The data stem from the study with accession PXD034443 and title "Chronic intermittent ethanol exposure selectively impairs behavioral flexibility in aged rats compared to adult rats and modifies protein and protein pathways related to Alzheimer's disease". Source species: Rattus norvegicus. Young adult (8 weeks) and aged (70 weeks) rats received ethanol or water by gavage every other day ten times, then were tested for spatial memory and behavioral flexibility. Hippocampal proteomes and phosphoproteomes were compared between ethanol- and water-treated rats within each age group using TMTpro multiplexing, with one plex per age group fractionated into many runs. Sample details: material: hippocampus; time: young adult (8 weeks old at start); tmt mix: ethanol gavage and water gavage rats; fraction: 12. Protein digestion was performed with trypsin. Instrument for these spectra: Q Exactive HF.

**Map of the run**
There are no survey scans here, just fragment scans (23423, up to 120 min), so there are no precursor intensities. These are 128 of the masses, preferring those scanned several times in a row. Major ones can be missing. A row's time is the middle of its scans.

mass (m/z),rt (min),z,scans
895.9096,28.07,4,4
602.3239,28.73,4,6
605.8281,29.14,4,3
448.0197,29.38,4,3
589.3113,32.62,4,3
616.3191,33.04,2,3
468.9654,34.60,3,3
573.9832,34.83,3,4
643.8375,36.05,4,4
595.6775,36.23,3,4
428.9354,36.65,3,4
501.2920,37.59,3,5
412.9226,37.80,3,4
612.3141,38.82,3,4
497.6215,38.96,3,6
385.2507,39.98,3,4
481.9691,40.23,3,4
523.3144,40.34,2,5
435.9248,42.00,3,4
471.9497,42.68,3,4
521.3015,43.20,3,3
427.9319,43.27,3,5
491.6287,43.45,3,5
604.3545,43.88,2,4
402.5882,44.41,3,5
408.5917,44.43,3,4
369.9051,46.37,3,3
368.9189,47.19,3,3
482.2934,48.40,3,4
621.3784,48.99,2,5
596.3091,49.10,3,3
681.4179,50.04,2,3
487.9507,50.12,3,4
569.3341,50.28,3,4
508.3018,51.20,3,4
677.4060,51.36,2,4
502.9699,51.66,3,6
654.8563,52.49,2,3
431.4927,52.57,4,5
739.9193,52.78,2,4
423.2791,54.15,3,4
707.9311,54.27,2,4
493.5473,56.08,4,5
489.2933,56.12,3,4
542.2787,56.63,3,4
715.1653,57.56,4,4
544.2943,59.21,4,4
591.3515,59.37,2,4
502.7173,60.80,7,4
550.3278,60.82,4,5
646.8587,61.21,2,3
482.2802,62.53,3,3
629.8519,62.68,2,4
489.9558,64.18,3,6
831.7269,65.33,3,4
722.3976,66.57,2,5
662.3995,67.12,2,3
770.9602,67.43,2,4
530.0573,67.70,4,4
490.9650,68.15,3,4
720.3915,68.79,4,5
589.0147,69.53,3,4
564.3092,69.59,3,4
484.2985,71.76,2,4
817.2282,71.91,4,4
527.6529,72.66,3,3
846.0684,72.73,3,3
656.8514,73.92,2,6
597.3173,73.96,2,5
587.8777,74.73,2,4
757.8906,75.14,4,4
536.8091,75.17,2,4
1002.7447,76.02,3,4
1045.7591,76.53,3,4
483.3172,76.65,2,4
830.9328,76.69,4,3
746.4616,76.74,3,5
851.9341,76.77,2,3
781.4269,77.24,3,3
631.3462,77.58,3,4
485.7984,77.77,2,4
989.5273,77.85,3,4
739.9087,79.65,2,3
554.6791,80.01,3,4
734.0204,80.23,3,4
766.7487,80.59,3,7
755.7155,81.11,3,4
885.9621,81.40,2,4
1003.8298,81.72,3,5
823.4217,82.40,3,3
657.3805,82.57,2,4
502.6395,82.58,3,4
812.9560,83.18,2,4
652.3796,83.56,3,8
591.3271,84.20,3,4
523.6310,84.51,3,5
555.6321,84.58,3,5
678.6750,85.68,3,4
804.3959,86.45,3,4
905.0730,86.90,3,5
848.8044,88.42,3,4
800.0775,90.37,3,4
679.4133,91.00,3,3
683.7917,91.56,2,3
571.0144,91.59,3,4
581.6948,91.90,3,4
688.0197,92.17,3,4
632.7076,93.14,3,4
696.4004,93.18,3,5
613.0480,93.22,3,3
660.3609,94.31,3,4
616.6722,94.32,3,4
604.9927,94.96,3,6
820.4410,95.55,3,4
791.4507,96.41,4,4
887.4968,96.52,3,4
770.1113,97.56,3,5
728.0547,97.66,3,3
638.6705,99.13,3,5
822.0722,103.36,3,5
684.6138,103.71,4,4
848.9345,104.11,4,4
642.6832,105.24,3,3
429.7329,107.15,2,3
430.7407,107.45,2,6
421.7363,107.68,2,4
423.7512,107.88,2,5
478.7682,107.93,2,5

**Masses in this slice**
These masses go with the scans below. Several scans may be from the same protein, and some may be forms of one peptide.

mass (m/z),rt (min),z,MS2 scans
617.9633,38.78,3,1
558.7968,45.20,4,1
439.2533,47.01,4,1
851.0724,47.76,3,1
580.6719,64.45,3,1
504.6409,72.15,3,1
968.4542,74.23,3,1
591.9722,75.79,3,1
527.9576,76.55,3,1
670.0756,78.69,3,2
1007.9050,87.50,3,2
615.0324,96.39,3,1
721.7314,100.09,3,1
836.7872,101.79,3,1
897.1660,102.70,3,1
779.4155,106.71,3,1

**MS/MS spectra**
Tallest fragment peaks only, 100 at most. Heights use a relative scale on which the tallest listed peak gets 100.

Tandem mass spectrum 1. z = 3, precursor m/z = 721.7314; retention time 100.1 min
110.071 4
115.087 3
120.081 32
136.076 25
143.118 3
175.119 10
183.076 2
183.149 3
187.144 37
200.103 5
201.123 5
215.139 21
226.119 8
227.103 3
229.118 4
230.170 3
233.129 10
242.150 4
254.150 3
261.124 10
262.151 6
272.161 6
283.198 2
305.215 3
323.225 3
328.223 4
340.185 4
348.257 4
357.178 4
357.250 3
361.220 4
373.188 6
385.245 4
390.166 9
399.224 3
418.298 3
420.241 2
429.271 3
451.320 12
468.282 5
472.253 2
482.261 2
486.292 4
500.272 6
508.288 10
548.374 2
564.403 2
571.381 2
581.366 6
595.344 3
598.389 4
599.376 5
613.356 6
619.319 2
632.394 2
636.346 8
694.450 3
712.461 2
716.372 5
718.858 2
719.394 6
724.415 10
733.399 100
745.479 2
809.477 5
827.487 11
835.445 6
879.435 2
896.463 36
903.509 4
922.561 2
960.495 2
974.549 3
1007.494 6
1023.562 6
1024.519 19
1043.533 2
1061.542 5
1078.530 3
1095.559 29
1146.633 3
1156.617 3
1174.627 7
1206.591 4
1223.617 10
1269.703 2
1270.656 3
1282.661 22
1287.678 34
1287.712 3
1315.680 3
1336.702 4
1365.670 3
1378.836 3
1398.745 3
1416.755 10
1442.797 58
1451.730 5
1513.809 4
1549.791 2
Rank 1: TLLTGLLDLQAQYPQFVSR (prob. 0.99)
Fragment assignments: 120.081 (immonium F), 136.076 (immonium Y), 175.119 (y1), 187.144 (a2), 200.103 (internal QA), 201.123 (internal LD-28), 215.139 (b2), 226.119 (internal PQ), 229.118 (internal LD), 233.129 (internal YP-28), 242.150 (internal LQ), 254.150 (internal LTG-18), 261.124 (internal YP), 262.151 (y2), 272.161 (internal LTG), 328.223 (b3), 357.178 (internal DLQ), 361.220 (y3), 373.188 (internal PQF), 385.245 (internal LLTG), 399.224 (internal GLLD), 429.271 (b4), 468.282 (b5-18), 472.253 (internal PQFV), 486.292 (b5), 508.288 (y4), 571.381 (a6), 581.366 (b6-18), 599.376 (b6), 619.319 (y5-17), 636.346 (y5), 694.450 (b7-18), 712.461 (b7), 716.372 (y6-17), 733.399 (y6), 809.477 (b8-18), 827.487 (b8), 879.435 (y7-17), 896.463 (y7), 922.561 (b9-18), 1007.494 (y8-17), 1024.519 (y8), 1078.530 (y9-17), 1095.559 (y9), 1206.591 (y10-17), 1223.617 (y10), 1336.702 (y11), 1451.730 (y12)

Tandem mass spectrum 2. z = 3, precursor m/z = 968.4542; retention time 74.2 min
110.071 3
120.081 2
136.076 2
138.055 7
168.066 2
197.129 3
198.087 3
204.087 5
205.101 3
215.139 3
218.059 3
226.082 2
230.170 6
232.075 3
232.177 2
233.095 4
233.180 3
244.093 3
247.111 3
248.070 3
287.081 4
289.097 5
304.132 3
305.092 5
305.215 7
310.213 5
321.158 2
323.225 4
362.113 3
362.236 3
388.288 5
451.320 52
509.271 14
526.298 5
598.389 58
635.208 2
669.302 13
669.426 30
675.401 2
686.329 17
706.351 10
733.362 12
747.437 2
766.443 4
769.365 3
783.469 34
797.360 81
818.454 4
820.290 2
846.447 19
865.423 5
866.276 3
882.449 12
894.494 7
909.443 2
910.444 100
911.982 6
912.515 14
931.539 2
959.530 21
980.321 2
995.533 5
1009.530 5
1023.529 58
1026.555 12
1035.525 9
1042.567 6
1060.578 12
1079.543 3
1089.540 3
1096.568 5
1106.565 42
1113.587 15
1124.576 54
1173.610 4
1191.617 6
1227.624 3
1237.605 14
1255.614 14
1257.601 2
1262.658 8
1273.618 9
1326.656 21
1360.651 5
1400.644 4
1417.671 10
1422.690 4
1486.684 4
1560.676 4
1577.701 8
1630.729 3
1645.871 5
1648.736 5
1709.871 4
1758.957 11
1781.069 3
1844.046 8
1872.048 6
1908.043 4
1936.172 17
Rank 1: (tmtpro)-GM(ox)C(cam)QLITMAC(cam)GSC(cam)SNENAFK(tmtpro) (prob. 0.99)
Fragment assignments: 120.081 (immonium F), 197.129 (internal IT-18), 205.101 (internal TM-28), 215.139 (internal IT), 218.059 (internal C(cam)G), 226.082 (internal NE-18), 232.075 (internal AC(cam)), 233.095 (internal TM), 244.093 (internal NE), 248.070 (internal SC(cam)), 287.081 (internal C(cam)GS-18), 289.097 (internal C(cam)Q), 304.132 (internal TMA), 305.092 (internal C(cam)GS), 305.215 (intact tag), 362.113 (internal C(cam)SN), 362.236 (b1), 451.320 (y1), 509.271 (b2), 598.389 (y2), 669.302 (b3), 669.426 (y3), 733.362 (b4-64), 766.443 (y4-17), 769.365 (a4), 783.469 (y4), 797.360 (b4), 846.447 (b5-64), 882.449 (a5), 894.494 (y5-18), 910.444 (b5), 912.515 (y5), 959.530 (b6-64), 995.533 (a6), 1009.530 (y6-17), 1023.529 (b6), 1026.555 (y6), 1060.578 (b7-64), 1096.568 (y7-17), 1106.565 (b7-18), 1113.587 (y7), 1124.576 (b7), 1191.617 (b8-64), 1227.624 (a8), 1237.605 (b8-18), 1255.614 (b8), 1262.658 (b9-64), 1273.618 (y8), 1326.656 (b9), 1360.651 (y9), 1400.644 (y10-17), 1417.671 (y10), 1422.690 (b10-64), 1486.684 (b10), 1560.676 (y11-17), 1577.701 (y11), 1630.729 (b12), 1648.736 (y12)

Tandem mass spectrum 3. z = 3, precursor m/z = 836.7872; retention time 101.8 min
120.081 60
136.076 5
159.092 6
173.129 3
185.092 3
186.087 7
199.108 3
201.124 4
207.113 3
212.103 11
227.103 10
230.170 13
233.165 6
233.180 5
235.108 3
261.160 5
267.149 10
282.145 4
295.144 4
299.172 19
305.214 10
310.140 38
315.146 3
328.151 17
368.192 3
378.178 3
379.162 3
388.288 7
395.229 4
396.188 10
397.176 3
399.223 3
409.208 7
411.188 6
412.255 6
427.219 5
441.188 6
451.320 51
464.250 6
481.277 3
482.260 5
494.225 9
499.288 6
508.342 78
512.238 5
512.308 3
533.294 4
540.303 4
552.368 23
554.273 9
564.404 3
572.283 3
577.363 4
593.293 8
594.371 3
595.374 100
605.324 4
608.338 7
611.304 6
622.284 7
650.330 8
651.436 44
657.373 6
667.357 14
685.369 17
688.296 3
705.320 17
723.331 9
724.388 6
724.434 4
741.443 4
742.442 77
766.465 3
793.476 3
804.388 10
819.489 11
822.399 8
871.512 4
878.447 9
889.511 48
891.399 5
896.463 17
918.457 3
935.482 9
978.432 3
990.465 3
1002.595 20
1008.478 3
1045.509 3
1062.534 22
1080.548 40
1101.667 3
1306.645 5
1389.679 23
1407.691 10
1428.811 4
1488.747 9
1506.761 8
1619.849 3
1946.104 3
Rank 1: no reliable match

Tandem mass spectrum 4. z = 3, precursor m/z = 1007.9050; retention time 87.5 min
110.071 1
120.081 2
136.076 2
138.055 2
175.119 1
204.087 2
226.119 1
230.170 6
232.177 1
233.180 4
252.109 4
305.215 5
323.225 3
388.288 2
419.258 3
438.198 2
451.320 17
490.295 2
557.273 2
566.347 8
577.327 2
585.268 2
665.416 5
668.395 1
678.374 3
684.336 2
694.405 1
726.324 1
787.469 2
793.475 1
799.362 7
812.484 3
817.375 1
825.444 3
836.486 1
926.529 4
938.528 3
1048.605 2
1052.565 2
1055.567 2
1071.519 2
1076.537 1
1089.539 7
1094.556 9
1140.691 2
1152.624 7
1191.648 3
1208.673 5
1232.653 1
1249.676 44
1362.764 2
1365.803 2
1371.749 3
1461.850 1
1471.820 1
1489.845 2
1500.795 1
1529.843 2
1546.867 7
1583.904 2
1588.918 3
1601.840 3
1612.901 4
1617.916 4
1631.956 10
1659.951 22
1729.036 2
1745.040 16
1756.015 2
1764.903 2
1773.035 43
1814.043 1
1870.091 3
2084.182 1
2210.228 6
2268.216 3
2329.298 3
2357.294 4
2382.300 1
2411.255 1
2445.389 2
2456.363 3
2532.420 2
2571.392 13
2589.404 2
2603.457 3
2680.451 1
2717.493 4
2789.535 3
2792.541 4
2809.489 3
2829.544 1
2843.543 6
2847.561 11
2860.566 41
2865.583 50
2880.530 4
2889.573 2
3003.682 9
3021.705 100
Rank 1: (tmtpro)-NASTFINRPALGILPPENFVDK(tmtpro) (prob. 0.99)
Fragment assignments: 120.081 (immonium F), 305.215 (intact tag), 419.258 (b1), 438.198 (internal PPEN), 451.320 (y1), 490.295 (b2), 566.347 (y2), 577.327 (b3), 585.268 (internal PPENF), 665.416 (y3), 678.374 (b4), 684.336 (internal PPENFV), 812.484 (y4), 825.444 (b5), 926.529 (y5), 938.528 (b6), 1048.605 (b17(2+)), 1052.565 (b7), 1055.567 (y6), 1152.624 (y7), 1191.648 (b8-17), 1208.673 (b8), 1232.653 (y8-17), 1249.676 (y8), 1362.764 (y9), 1461.850 (a11), 1489.845 (b11), 1529.843 (b12-17), 1546.867 (b12), 1631.956 (a13), 1659.951 (b13), 1745.040 (a14), 1756.015 (b14-17), 1773.035 (b14), 1814.043 (y14), 1870.091 (b15), 2084.182 (y16), 2210.228 (b18), 2329.298 (a19), 2357.294 (b19), 2445.389 (y19), 2456.363 (b20), 2532.420 (y20), 2571.392 (b21), 2603.457 (y21), 3021.705 (prec)

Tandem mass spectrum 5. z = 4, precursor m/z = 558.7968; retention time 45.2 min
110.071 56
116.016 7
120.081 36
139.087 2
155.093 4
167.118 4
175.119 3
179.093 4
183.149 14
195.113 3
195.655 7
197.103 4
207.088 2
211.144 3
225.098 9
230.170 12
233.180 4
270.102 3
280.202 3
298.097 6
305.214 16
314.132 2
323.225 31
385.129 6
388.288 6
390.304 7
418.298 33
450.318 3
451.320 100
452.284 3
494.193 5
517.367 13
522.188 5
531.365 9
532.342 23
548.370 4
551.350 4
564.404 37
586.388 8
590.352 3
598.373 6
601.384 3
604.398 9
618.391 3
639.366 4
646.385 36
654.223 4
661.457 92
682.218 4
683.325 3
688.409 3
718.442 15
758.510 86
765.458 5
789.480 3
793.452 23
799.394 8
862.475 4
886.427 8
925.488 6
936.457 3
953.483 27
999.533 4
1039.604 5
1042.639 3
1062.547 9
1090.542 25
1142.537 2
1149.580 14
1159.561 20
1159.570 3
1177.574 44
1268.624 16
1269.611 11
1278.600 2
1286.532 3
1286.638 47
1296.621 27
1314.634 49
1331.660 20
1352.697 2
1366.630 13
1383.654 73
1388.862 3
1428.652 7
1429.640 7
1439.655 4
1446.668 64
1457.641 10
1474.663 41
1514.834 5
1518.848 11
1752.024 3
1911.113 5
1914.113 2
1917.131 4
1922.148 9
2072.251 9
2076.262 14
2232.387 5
Rank 1: (tmtpro)-INNFC(cam)HSHC(cam)PPIK(tmtpro) (prob. 0.99)
Fragment assignments: 110.071 (immonium H), 120.081 (immonium F), 167.118 (internal PP-28), 183.149 (internal PI-28), 195.113 (internal PP), 197.103 (internal HS-28), 207.088 (internal HS-18), 211.144 (internal PI), 225.098 (internal HS), 270.102 (internal C(cam)H-28), 298.097 (internal C(cam)H), 305.214 (intact tag), 385.129 (internal C(cam)HS), 390.304 (a1), 418.298 (b1), 451.320 (y1), 522.188 (internal C(cam)HSH), 532.342 (b2), 564.404 (y2), 618.391 (a3), 646.385 (b3), 661.457 (y3), 758.510 (y4), 765.458 (a4), 793.452 (b4), 925.488 (a5), 936.457 (b5-17), 953.483 (b5), 1062.547 (a6), 1090.542 (b6), 1149.580 (a7), 1159.561 (b7-18), 1177.574 (b7), 1286.638 (a8), 1296.621 (b8-18), 1314.634 (b8), 1446.668 (a9), 1457.641 (b9-17), 1474.663 (b9)

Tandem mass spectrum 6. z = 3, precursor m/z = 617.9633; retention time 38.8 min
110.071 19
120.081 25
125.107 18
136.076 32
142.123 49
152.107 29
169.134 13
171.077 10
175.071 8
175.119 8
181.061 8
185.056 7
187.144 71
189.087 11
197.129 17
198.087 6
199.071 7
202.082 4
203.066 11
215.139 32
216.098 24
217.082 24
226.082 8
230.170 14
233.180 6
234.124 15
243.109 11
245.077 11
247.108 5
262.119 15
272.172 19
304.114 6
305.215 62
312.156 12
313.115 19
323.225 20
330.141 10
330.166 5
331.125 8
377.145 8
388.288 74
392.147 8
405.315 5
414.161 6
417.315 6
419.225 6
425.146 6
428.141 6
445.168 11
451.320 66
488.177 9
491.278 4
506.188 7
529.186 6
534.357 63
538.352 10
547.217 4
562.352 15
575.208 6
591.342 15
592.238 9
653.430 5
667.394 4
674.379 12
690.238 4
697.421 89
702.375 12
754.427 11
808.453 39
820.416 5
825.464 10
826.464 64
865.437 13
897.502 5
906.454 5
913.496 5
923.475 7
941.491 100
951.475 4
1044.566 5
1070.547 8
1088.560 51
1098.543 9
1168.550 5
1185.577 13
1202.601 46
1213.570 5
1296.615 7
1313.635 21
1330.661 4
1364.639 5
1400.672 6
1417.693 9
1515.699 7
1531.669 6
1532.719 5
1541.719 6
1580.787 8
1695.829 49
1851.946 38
Rank 1: no reliable match

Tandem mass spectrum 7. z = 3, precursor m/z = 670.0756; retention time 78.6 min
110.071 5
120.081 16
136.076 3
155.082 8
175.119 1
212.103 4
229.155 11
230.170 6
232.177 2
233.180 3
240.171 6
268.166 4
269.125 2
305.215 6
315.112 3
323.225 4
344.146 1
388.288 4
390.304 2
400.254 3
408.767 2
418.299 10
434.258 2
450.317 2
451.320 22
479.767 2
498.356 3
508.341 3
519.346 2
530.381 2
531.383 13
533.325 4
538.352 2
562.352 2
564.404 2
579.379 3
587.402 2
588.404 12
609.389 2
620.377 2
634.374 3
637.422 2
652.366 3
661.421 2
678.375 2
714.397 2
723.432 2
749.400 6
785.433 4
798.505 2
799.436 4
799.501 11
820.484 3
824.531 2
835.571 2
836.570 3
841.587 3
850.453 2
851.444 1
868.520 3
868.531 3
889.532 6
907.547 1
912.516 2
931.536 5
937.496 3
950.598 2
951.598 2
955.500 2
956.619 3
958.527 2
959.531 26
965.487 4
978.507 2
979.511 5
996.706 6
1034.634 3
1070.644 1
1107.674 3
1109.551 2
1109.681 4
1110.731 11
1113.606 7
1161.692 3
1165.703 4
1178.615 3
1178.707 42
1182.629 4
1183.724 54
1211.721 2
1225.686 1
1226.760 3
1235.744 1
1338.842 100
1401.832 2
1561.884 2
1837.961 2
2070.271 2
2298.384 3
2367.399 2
Rank 1: none found

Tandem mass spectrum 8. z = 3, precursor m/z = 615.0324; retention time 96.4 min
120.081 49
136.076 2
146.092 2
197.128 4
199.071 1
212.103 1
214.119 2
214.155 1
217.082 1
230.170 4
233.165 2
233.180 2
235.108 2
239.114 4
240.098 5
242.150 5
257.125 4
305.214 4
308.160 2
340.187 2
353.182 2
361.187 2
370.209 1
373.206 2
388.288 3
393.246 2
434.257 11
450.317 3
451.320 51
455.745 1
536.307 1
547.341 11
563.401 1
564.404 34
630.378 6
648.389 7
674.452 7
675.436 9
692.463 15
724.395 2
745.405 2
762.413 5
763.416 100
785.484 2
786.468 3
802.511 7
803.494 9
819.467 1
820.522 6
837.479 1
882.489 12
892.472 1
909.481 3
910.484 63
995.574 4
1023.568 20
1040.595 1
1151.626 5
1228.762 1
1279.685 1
Rank 1: (tmtpro)-ELTDFLQQLK(tmtpro) (prob. 0.99)
Fragment assignments: 120.081 (immonium F), 199.071 (internal TD-18), 214.155 (internal LQ-28), 217.082 (internal TD), 242.150 (internal LQ), 257.125 (internal QQ), 305.214 (intact tag), 370.209 (internal LQQ), 434.257 (b1), 451.320 (y1), 547.341 (b2), 564.404 (y2), 630.378 (b3-18), 648.389 (b3), 674.452 (y3-18), 675.436 (y3-17), 692.463 (y3), 745.405 (b4-18), 763.416 (b4), 802.511 (y4-18), 803.494 (y4-17), 820.522 (y4), 882.489 (a5), 892.472 (b5-18), 910.484 (b5), 995.574 (a6), 1023.568 (b6), 1151.626 (b7), 1279.685 (b8)

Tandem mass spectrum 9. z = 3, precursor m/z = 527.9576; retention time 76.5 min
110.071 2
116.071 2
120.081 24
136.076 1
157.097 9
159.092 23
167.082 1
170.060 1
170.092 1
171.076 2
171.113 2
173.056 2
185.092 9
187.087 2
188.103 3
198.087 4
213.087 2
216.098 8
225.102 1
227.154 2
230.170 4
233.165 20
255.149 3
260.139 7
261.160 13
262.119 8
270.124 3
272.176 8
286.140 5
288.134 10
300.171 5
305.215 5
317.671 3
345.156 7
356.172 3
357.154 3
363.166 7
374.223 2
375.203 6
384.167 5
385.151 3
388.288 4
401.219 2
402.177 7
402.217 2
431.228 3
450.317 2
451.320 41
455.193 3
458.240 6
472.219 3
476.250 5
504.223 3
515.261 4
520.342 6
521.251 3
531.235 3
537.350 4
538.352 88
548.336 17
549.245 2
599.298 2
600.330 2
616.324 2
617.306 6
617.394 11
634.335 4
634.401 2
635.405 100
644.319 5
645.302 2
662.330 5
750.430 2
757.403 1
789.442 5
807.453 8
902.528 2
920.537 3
Rank 1: IFNTWLGDPSK(tmtpro) (prob. 0.99)
Fragment assignments: 120.081 (immonium F), 157.097 (internal PS-28), 159.092 (immonium W), 167.082 (internal PS-18), 171.113 (internal LG), 173.056 (internal GD), 185.092 (internal PS), 188.103 (internal NT-28), 198.087 (internal NT-18), 213.087 (internal DP), 216.098 (internal NT), 233.165 (a2), 260.139 (internal TW-28), 261.160 (b2), 262.119 (internal FN), 270.124 (internal TW-18), 272.176 (internal WL-28), 286.140 (internal LGD), 288.134 (internal TW), 300.171 (internal WL), 305.215 (intact tag), 345.156 (internal FNT-18), 363.166 (internal FNT), 375.203 (b3), 384.167 (internal NTW-18), 401.219 (internal TWL), 402.177 (internal NTW), 451.320 (y1), 458.240 (b4-18), 472.219 (internal WLGD), 476.250 (b4), 515.261 (internal NTWL), 520.342 (y2-18), 538.352 (y2), 549.245 (internal FNTW), 617.394 (y3-18), 634.335 (a5), 635.405 (y3), 644.319 (b5-18), 645.302 (b5-17), 662.330 (b5), 750.430 (y4), 757.403 (b6-18), 789.442 (y5-18), 807.453 (y5), 902.528 (y6-18), 920.537 (y6)

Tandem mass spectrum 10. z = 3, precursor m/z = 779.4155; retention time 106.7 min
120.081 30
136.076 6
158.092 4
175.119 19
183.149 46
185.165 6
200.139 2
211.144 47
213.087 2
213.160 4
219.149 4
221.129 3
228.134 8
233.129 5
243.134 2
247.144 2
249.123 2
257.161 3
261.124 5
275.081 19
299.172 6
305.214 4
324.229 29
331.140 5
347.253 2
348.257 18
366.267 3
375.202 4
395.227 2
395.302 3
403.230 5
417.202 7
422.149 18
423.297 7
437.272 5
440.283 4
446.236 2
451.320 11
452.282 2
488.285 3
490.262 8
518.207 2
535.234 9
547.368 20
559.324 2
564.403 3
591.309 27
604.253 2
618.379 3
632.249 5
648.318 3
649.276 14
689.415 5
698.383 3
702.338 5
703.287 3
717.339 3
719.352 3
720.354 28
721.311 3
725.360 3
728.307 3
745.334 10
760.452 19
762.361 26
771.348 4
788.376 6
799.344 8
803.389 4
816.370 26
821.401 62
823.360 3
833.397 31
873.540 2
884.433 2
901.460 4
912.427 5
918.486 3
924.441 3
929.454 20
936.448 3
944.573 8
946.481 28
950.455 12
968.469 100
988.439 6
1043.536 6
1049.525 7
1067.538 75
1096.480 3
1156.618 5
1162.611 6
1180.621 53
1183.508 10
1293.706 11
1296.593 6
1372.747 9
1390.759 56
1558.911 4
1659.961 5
Rank 1: NC(cam)FLNLAIPIIVFTETSEVR (prob. 0.99)
Fragment assignments: 120.081 (immonium F), 158.092 (y1-17), 175.119 (y1), 183.149 (internal IP-28), 185.165 (internal IV-28), 200.139 (internal LN-28), 211.144 (internal IP), 213.160 (internal IV), 219.149 (internal VF-28), 221.129 (internal FT-28), 228.134 (internal LN), 247.144 (internal VF), 249.123 (internal FT), 257.161 (y2-17), 275.081 (b2), 299.172 (internal NLA), 324.229 (internal IPI), 375.202 (internal FLN), 403.230 (y3), 422.149 (b3), 423.297 (internal PIIV), 488.285 (internal FLNL), 490.262 (y4), 518.207 (b4-17), 535.234 (b4), 591.309 (y5), 632.249 (b5-17), 649.276 (b5), 702.338 (y6-18), 720.354 (y6), 745.334 (b6-17), 762.361 (b6), 803.389 (y7-18), 816.370 (b7-17), 821.401 (y7), 833.397 (b7), 918.486 (a8), 929.454 (b8-17), 946.481 (b8), 950.455 (y8-18), 968.469 (y8), 1043.536 (b9), 1049.525 (y9-18), 1067.538 (y9), 1156.618 (b10), 1162.611 (y10-18), 1180.621 (y10), 1293.706 (y11), 1372.747 (y12-18), 1390.759 (y12)

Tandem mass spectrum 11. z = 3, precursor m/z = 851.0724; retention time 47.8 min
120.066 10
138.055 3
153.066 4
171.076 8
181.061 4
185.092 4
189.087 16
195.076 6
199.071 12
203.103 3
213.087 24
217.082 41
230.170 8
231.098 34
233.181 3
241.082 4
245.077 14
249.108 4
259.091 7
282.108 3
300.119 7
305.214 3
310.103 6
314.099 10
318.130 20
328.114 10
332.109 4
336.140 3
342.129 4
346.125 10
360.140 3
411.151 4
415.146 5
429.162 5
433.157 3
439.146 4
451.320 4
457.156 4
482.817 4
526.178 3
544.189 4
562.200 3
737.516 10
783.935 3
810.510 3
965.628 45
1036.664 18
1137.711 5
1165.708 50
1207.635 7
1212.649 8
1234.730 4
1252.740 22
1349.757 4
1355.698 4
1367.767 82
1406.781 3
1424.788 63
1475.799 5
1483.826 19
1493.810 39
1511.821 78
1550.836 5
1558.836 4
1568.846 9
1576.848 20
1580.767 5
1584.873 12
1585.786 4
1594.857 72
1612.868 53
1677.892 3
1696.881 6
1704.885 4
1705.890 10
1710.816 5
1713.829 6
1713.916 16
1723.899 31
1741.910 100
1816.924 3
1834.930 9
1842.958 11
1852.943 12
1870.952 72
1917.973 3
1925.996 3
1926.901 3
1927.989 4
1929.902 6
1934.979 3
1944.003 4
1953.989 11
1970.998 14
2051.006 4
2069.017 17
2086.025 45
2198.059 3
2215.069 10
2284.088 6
Rank 1: (tmtpro)-K(tmtpro)LDAESDGSTEETDESET (prob. 0.99)
Fragment assignments: 120.066 (y1), 171.076 (internal ST-18), 189.087 (internal ST), 199.071 (internal ES-18), 217.082 (internal ES), 231.098 (y2-18), 241.082 (internal EE-18), 245.077 (internal DE), 249.108 (y2), 259.091 (internal EE), 305.214 (intact tag), 314.099 (internal ESD-18), 318.130 (y3-18), 328.114 (internal ETD-18), 332.109 (internal ESD), 336.140 (y3), 342.129 (internal TEE-18), 346.125 (internal ETD), 360.140 (internal TEE), 433.157 (internal TDES), 562.200 (y5-18), 737.516 (b1), 965.628 (b3), 1036.664 (b4), 1137.711 (a5), 1165.708 (b5), 1234.730 (b6-18), 1252.740 (b6), 1349.757 (b7-18), 1367.767 (b7), 1406.781 (b8-18), 1424.788 (b8), 1483.826 (a9), 1493.810 (b9-18), 1511.821 (b9), 1584.873 (a10), 1594.857 (b10-18), 1612.868 (b10), 1713.916 (a11), 1723.899 (b11-18), 1741.910 (b11), 1842.958 (a12), 1852.943 (b12-18), 1870.952 (b12), 1953.989 (b13-18), 2069.017 (b14-18), 2198.059 (b15-18)

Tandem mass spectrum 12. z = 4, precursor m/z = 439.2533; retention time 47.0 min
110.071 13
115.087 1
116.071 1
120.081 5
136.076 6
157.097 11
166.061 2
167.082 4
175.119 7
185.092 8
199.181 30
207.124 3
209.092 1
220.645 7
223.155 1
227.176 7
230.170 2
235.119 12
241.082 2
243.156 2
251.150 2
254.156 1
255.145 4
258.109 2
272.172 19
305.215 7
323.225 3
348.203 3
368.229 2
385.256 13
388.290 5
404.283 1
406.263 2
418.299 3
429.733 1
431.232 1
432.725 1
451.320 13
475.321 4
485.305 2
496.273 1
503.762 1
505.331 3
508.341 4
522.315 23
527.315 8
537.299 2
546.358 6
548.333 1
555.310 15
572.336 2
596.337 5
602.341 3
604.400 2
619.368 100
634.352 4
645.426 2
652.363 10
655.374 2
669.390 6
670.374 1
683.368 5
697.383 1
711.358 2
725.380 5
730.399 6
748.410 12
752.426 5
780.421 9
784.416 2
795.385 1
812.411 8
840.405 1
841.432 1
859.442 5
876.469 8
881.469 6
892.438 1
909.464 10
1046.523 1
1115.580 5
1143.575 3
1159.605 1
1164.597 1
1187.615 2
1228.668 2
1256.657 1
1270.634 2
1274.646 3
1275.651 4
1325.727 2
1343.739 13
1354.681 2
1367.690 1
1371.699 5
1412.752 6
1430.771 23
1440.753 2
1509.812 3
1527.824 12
Rank 1: (tmtpro)-ILPSYQEPHLPR (prob. 0.99)
Fragment assignments: 110.071 (immonium H), 136.076 (immonium Y), 175.119 (y1), 255.145 (y2-17), 272.172 (y2), 305.215 (intact tag), 348.203 (internal PHL), 368.229 (y3-17), 385.256 (y3), 418.299 (b1), 429.733 (y7-18(2+)), 522.315 (y4), 602.341 (y5-17), 619.368 (y5), 730.399 (y6-18), 748.410 (y6), 859.442 (y7-17), 876.469 (y7)

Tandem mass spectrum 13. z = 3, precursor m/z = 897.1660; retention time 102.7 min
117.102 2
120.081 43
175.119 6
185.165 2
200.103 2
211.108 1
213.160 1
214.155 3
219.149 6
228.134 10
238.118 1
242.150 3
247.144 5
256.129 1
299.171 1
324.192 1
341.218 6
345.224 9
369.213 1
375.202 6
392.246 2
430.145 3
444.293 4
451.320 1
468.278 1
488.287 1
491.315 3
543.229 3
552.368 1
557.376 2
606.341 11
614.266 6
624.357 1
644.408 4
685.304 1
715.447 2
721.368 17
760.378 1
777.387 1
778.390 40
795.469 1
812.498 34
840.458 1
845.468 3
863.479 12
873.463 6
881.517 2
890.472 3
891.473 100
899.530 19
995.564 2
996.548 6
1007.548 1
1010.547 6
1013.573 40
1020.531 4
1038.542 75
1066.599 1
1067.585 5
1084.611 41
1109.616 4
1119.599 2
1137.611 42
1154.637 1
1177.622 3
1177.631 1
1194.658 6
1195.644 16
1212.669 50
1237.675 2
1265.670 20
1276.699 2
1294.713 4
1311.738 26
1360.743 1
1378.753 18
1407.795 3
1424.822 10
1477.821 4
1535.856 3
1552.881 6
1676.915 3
Rank 1: (tmtpro)-SVDN(deam)GIFVQLVQANSPASLVGLR (prob. 0.99)
Fragment assignments: 120.081 (immonium F), 175.119 (y1), 185.165 (internal LV-28), 200.103 (internal QA), 213.160 (internal LV), 214.155 (internal QL-28), 219.149 (internal FV-28), 228.134 (internal VQ), 238.118 (internal SPA-18), 242.150 (internal QL), 247.144 (internal FV), 256.129 (internal SPA), 299.171 (internal VQA), 341.218 (internal VQL), 345.224 (y3), 369.213 (internal PASL), 375.202 (internal FVQ), 392.246 (b1), 444.293 (y4), 468.278 (internal PASLV), 488.287 (internal IFVQ), 491.315 (b2), 557.376 (y5), 606.341 (b3), 644.408 (y6), 715.447 (y7), 721.368 (b4), 760.378 (b5-18), 778.390 (b5), 795.469 (y8-17), 812.498 (y8), 863.479 (a6), 873.463 (b6-18), 881.517 (y9-18), 891.473 (b6), 899.530 (y9), 995.564 (y10-18), 996.548 (y10-17), 1010.547 (a7), 1013.573 (y10), 1020.531 (b7-18), 1038.542 (b7), 1066.599 (y11-18), 1067.585 (y11-17), 1084.611 (y11), 1109.616 (a8), 1119.599 (b8-18), 1137.611 (b8), 1194.658 (y12-18), 1195.644 (y12-17), 1212.669 (y12), 1237.675 (a9), 1265.670 (b9), 1294.713 (y13-17), 1311.738 (y13), 1360.743 (b10-18), 1378.753 (b10), 1407.795 (y14-17), 1424.822 (y14), 1477.821 (b11), 1535.856 (y15-17), 1552.881 (y15), 1676.915 (b13)

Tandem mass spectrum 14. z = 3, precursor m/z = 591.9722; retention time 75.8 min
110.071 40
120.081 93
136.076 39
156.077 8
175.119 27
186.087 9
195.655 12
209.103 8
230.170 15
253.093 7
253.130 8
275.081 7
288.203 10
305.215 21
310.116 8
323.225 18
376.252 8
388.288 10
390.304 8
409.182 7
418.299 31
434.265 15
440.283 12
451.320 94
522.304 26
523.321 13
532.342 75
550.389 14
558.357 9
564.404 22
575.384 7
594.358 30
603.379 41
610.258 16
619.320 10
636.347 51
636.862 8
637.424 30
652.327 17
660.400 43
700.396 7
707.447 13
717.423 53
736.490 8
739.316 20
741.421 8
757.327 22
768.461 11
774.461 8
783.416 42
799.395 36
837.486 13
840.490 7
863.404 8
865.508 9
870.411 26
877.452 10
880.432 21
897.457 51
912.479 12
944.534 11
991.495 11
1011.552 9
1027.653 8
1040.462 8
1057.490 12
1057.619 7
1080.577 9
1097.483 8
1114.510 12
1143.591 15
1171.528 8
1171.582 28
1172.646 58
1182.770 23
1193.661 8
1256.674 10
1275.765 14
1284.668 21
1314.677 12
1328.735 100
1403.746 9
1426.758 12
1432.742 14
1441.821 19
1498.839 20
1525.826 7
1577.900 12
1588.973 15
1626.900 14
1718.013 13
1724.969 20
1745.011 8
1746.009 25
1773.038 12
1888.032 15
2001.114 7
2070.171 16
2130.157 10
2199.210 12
Rank 1: (tmtpro)-INAGGC(cam)NFNSFLR (prob. 0.99)
Fragment assignments: 120.081 (immonium F), 175.119 (y1), 186.087 (internal AGG), 275.081 (internal GGC(cam)), 288.203 (y2), 305.215 (intact tag), 390.304 (a1), 418.299 (b1), 522.304 (y4), 532.342 (b2), 575.384 (a3), 603.379 (b3), 619.320 (y5-17), 636.347 (y5), 660.400 (b4), 700.396 (b5-17), 717.423 (b5), 783.416 (y6), 877.452 (b6), 880.432 (y7-17), 897.457 (y7), 991.495 (b7), 1040.462 (y8-17), 1057.490 (y8), 1097.483 (y9-17), 1114.510 (y9), 1171.528 (y10)

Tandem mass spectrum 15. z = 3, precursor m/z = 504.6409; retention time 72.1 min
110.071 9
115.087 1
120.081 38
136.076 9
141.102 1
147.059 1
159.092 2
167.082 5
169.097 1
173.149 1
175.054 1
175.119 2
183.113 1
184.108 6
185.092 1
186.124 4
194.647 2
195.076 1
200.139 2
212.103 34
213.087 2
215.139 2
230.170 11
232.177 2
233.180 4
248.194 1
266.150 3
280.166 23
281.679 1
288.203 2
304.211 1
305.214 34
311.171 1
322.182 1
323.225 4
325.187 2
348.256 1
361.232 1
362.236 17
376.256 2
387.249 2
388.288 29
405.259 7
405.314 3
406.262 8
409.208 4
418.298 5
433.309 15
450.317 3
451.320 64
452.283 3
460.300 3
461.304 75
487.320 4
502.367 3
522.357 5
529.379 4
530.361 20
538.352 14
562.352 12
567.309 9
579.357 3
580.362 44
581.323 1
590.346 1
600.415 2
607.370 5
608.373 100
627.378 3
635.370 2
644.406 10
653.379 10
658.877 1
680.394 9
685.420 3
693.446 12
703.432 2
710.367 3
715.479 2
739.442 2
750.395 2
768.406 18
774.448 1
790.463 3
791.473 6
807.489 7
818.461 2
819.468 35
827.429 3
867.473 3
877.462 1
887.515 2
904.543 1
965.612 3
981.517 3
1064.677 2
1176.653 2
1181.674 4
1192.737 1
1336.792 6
Rank 1: (tmtpro)-GVFPNIEK(tmtpro) (prob. 0.99)
Fragment assignments: 120.081 (immonium F), 184.108 (internal PN-28), 212.103 (internal PN), 281.679 (y2-18(2+)), 305.214 (intact tag), 325.187 (internal PNI), 362.236 (b1), 433.309 (a2), 451.320 (y1), 461.304 (b2), 562.352 (y2-18), 580.362 (y2), 608.373 (b3), 693.446 (y3), 790.463 (y4-17), 791.473 (a5), 807.489 (y4), 819.468 (b5), 887.515 (y5-17), 904.543 (y5)

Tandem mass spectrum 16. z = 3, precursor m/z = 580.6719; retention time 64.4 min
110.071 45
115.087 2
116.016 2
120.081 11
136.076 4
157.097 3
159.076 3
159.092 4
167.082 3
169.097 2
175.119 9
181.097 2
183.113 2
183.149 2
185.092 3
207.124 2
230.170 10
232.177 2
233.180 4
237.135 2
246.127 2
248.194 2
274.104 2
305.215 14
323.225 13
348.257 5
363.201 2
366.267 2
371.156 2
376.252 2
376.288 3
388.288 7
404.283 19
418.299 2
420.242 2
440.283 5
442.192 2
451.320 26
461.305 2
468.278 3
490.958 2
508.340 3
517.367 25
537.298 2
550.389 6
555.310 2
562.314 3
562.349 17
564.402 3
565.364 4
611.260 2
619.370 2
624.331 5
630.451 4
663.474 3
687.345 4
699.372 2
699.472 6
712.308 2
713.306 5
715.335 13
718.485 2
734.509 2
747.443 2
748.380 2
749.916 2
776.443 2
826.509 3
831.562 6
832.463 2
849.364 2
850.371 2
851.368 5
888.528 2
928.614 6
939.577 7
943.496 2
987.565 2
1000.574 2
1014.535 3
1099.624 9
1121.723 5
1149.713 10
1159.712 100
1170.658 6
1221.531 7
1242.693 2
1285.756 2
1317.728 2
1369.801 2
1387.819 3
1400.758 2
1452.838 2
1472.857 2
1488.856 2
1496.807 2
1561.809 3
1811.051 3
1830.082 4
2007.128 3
Rank 1: (tmtpro)-YSC(cam)PPPALVK(tmtpro) (prob. 0.90)
Fragment assignments: 136.076 (immonium Y), 305.215 (intact tag), 440.283 (a1), 451.320 (y1), 468.278 (b1), 537.298 (b2-18), 550.389 (y2), 555.310 (b2), 663.474 (y3), 687.345 (a3), 715.335 (b3), 734.509 (y4), 831.562 (y5), 928.614 (y6)

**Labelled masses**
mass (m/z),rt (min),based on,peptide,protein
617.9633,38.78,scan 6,unknown,-
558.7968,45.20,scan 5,(tmtpro)-INNFC(cam)HSHC(cam)PPIK(tmtpro),Uba6
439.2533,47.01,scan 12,(tmtpro)-ILPSYQEPHLPR,Mpp2
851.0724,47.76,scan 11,(tmtpro)-K(tmtpro)LDAESDGSTEETDESET,Cstpp1
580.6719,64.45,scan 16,(tmtpro)-YSC(cam)PPPALVK(tmtpro),Cstpp1
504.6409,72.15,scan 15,(tmtpro)-GVFPNIEK(tmtpro),Dzip3
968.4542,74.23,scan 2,(tmtpro)-GM(ox)C(cam)QLITMAC(cam)GSC(cam)SNENAFK(tmtpro),Abat
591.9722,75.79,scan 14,(tmtpro)-INAGGC(cam)NFNSFLR,Plppr4 (or a close relative)
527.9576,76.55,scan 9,IFNTWLGDPSK(tmtpro),Abat
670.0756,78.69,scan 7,unknown,-
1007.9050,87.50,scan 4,(tmtpro)-NASTFINRPALGILPPENFVDK(tmtpro),Abat
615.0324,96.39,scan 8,(tmtpro)-ELTDFLQQLK(tmtpro),Dzip3
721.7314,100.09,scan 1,TLLTGLLDLQAQYPQFVSR,Abat
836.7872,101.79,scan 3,unknown,-
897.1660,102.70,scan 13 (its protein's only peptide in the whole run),(tmtpro)-SVDN(deam)GIFVQLVQANSPASLVGLR,Sdcbp (rests on one peptide)
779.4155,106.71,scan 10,NC(cam)FLNLAIPIIVFTETSEVR,Uba6

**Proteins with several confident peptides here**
- Scans 1, 2, 4 and 9: 4 peptides of 4-aminobutyrate aminotransferase, mitochondrial (Abat, P50554). These scans cover residues 121-142, 154-173, 378-388 and 414-432 of its 500 residues.
- Scans 5 and 10: 2 peptides of Ubiquitin-like modifier activating enzyme 6 (Uba6, A0ABK0LTY5). These scans cover residues 434-446 and 1187-1206 of its 1317 residues.
- Scans 8 and 15: 2 peptides of RING-type E3 ubiquitin transferase (Dzip3, D4A1V8). These scans cover residues 68-75 and 1054-1063 of its 1204 residues.
- Scans 11 and 16: 2 peptides of Centriolar satellite-associated tubulin polyglutamylase complex regulator 1 (Cstpp1, Q5M9F0). These scans cover residues 215-224 and 314-331 of its 331 residues.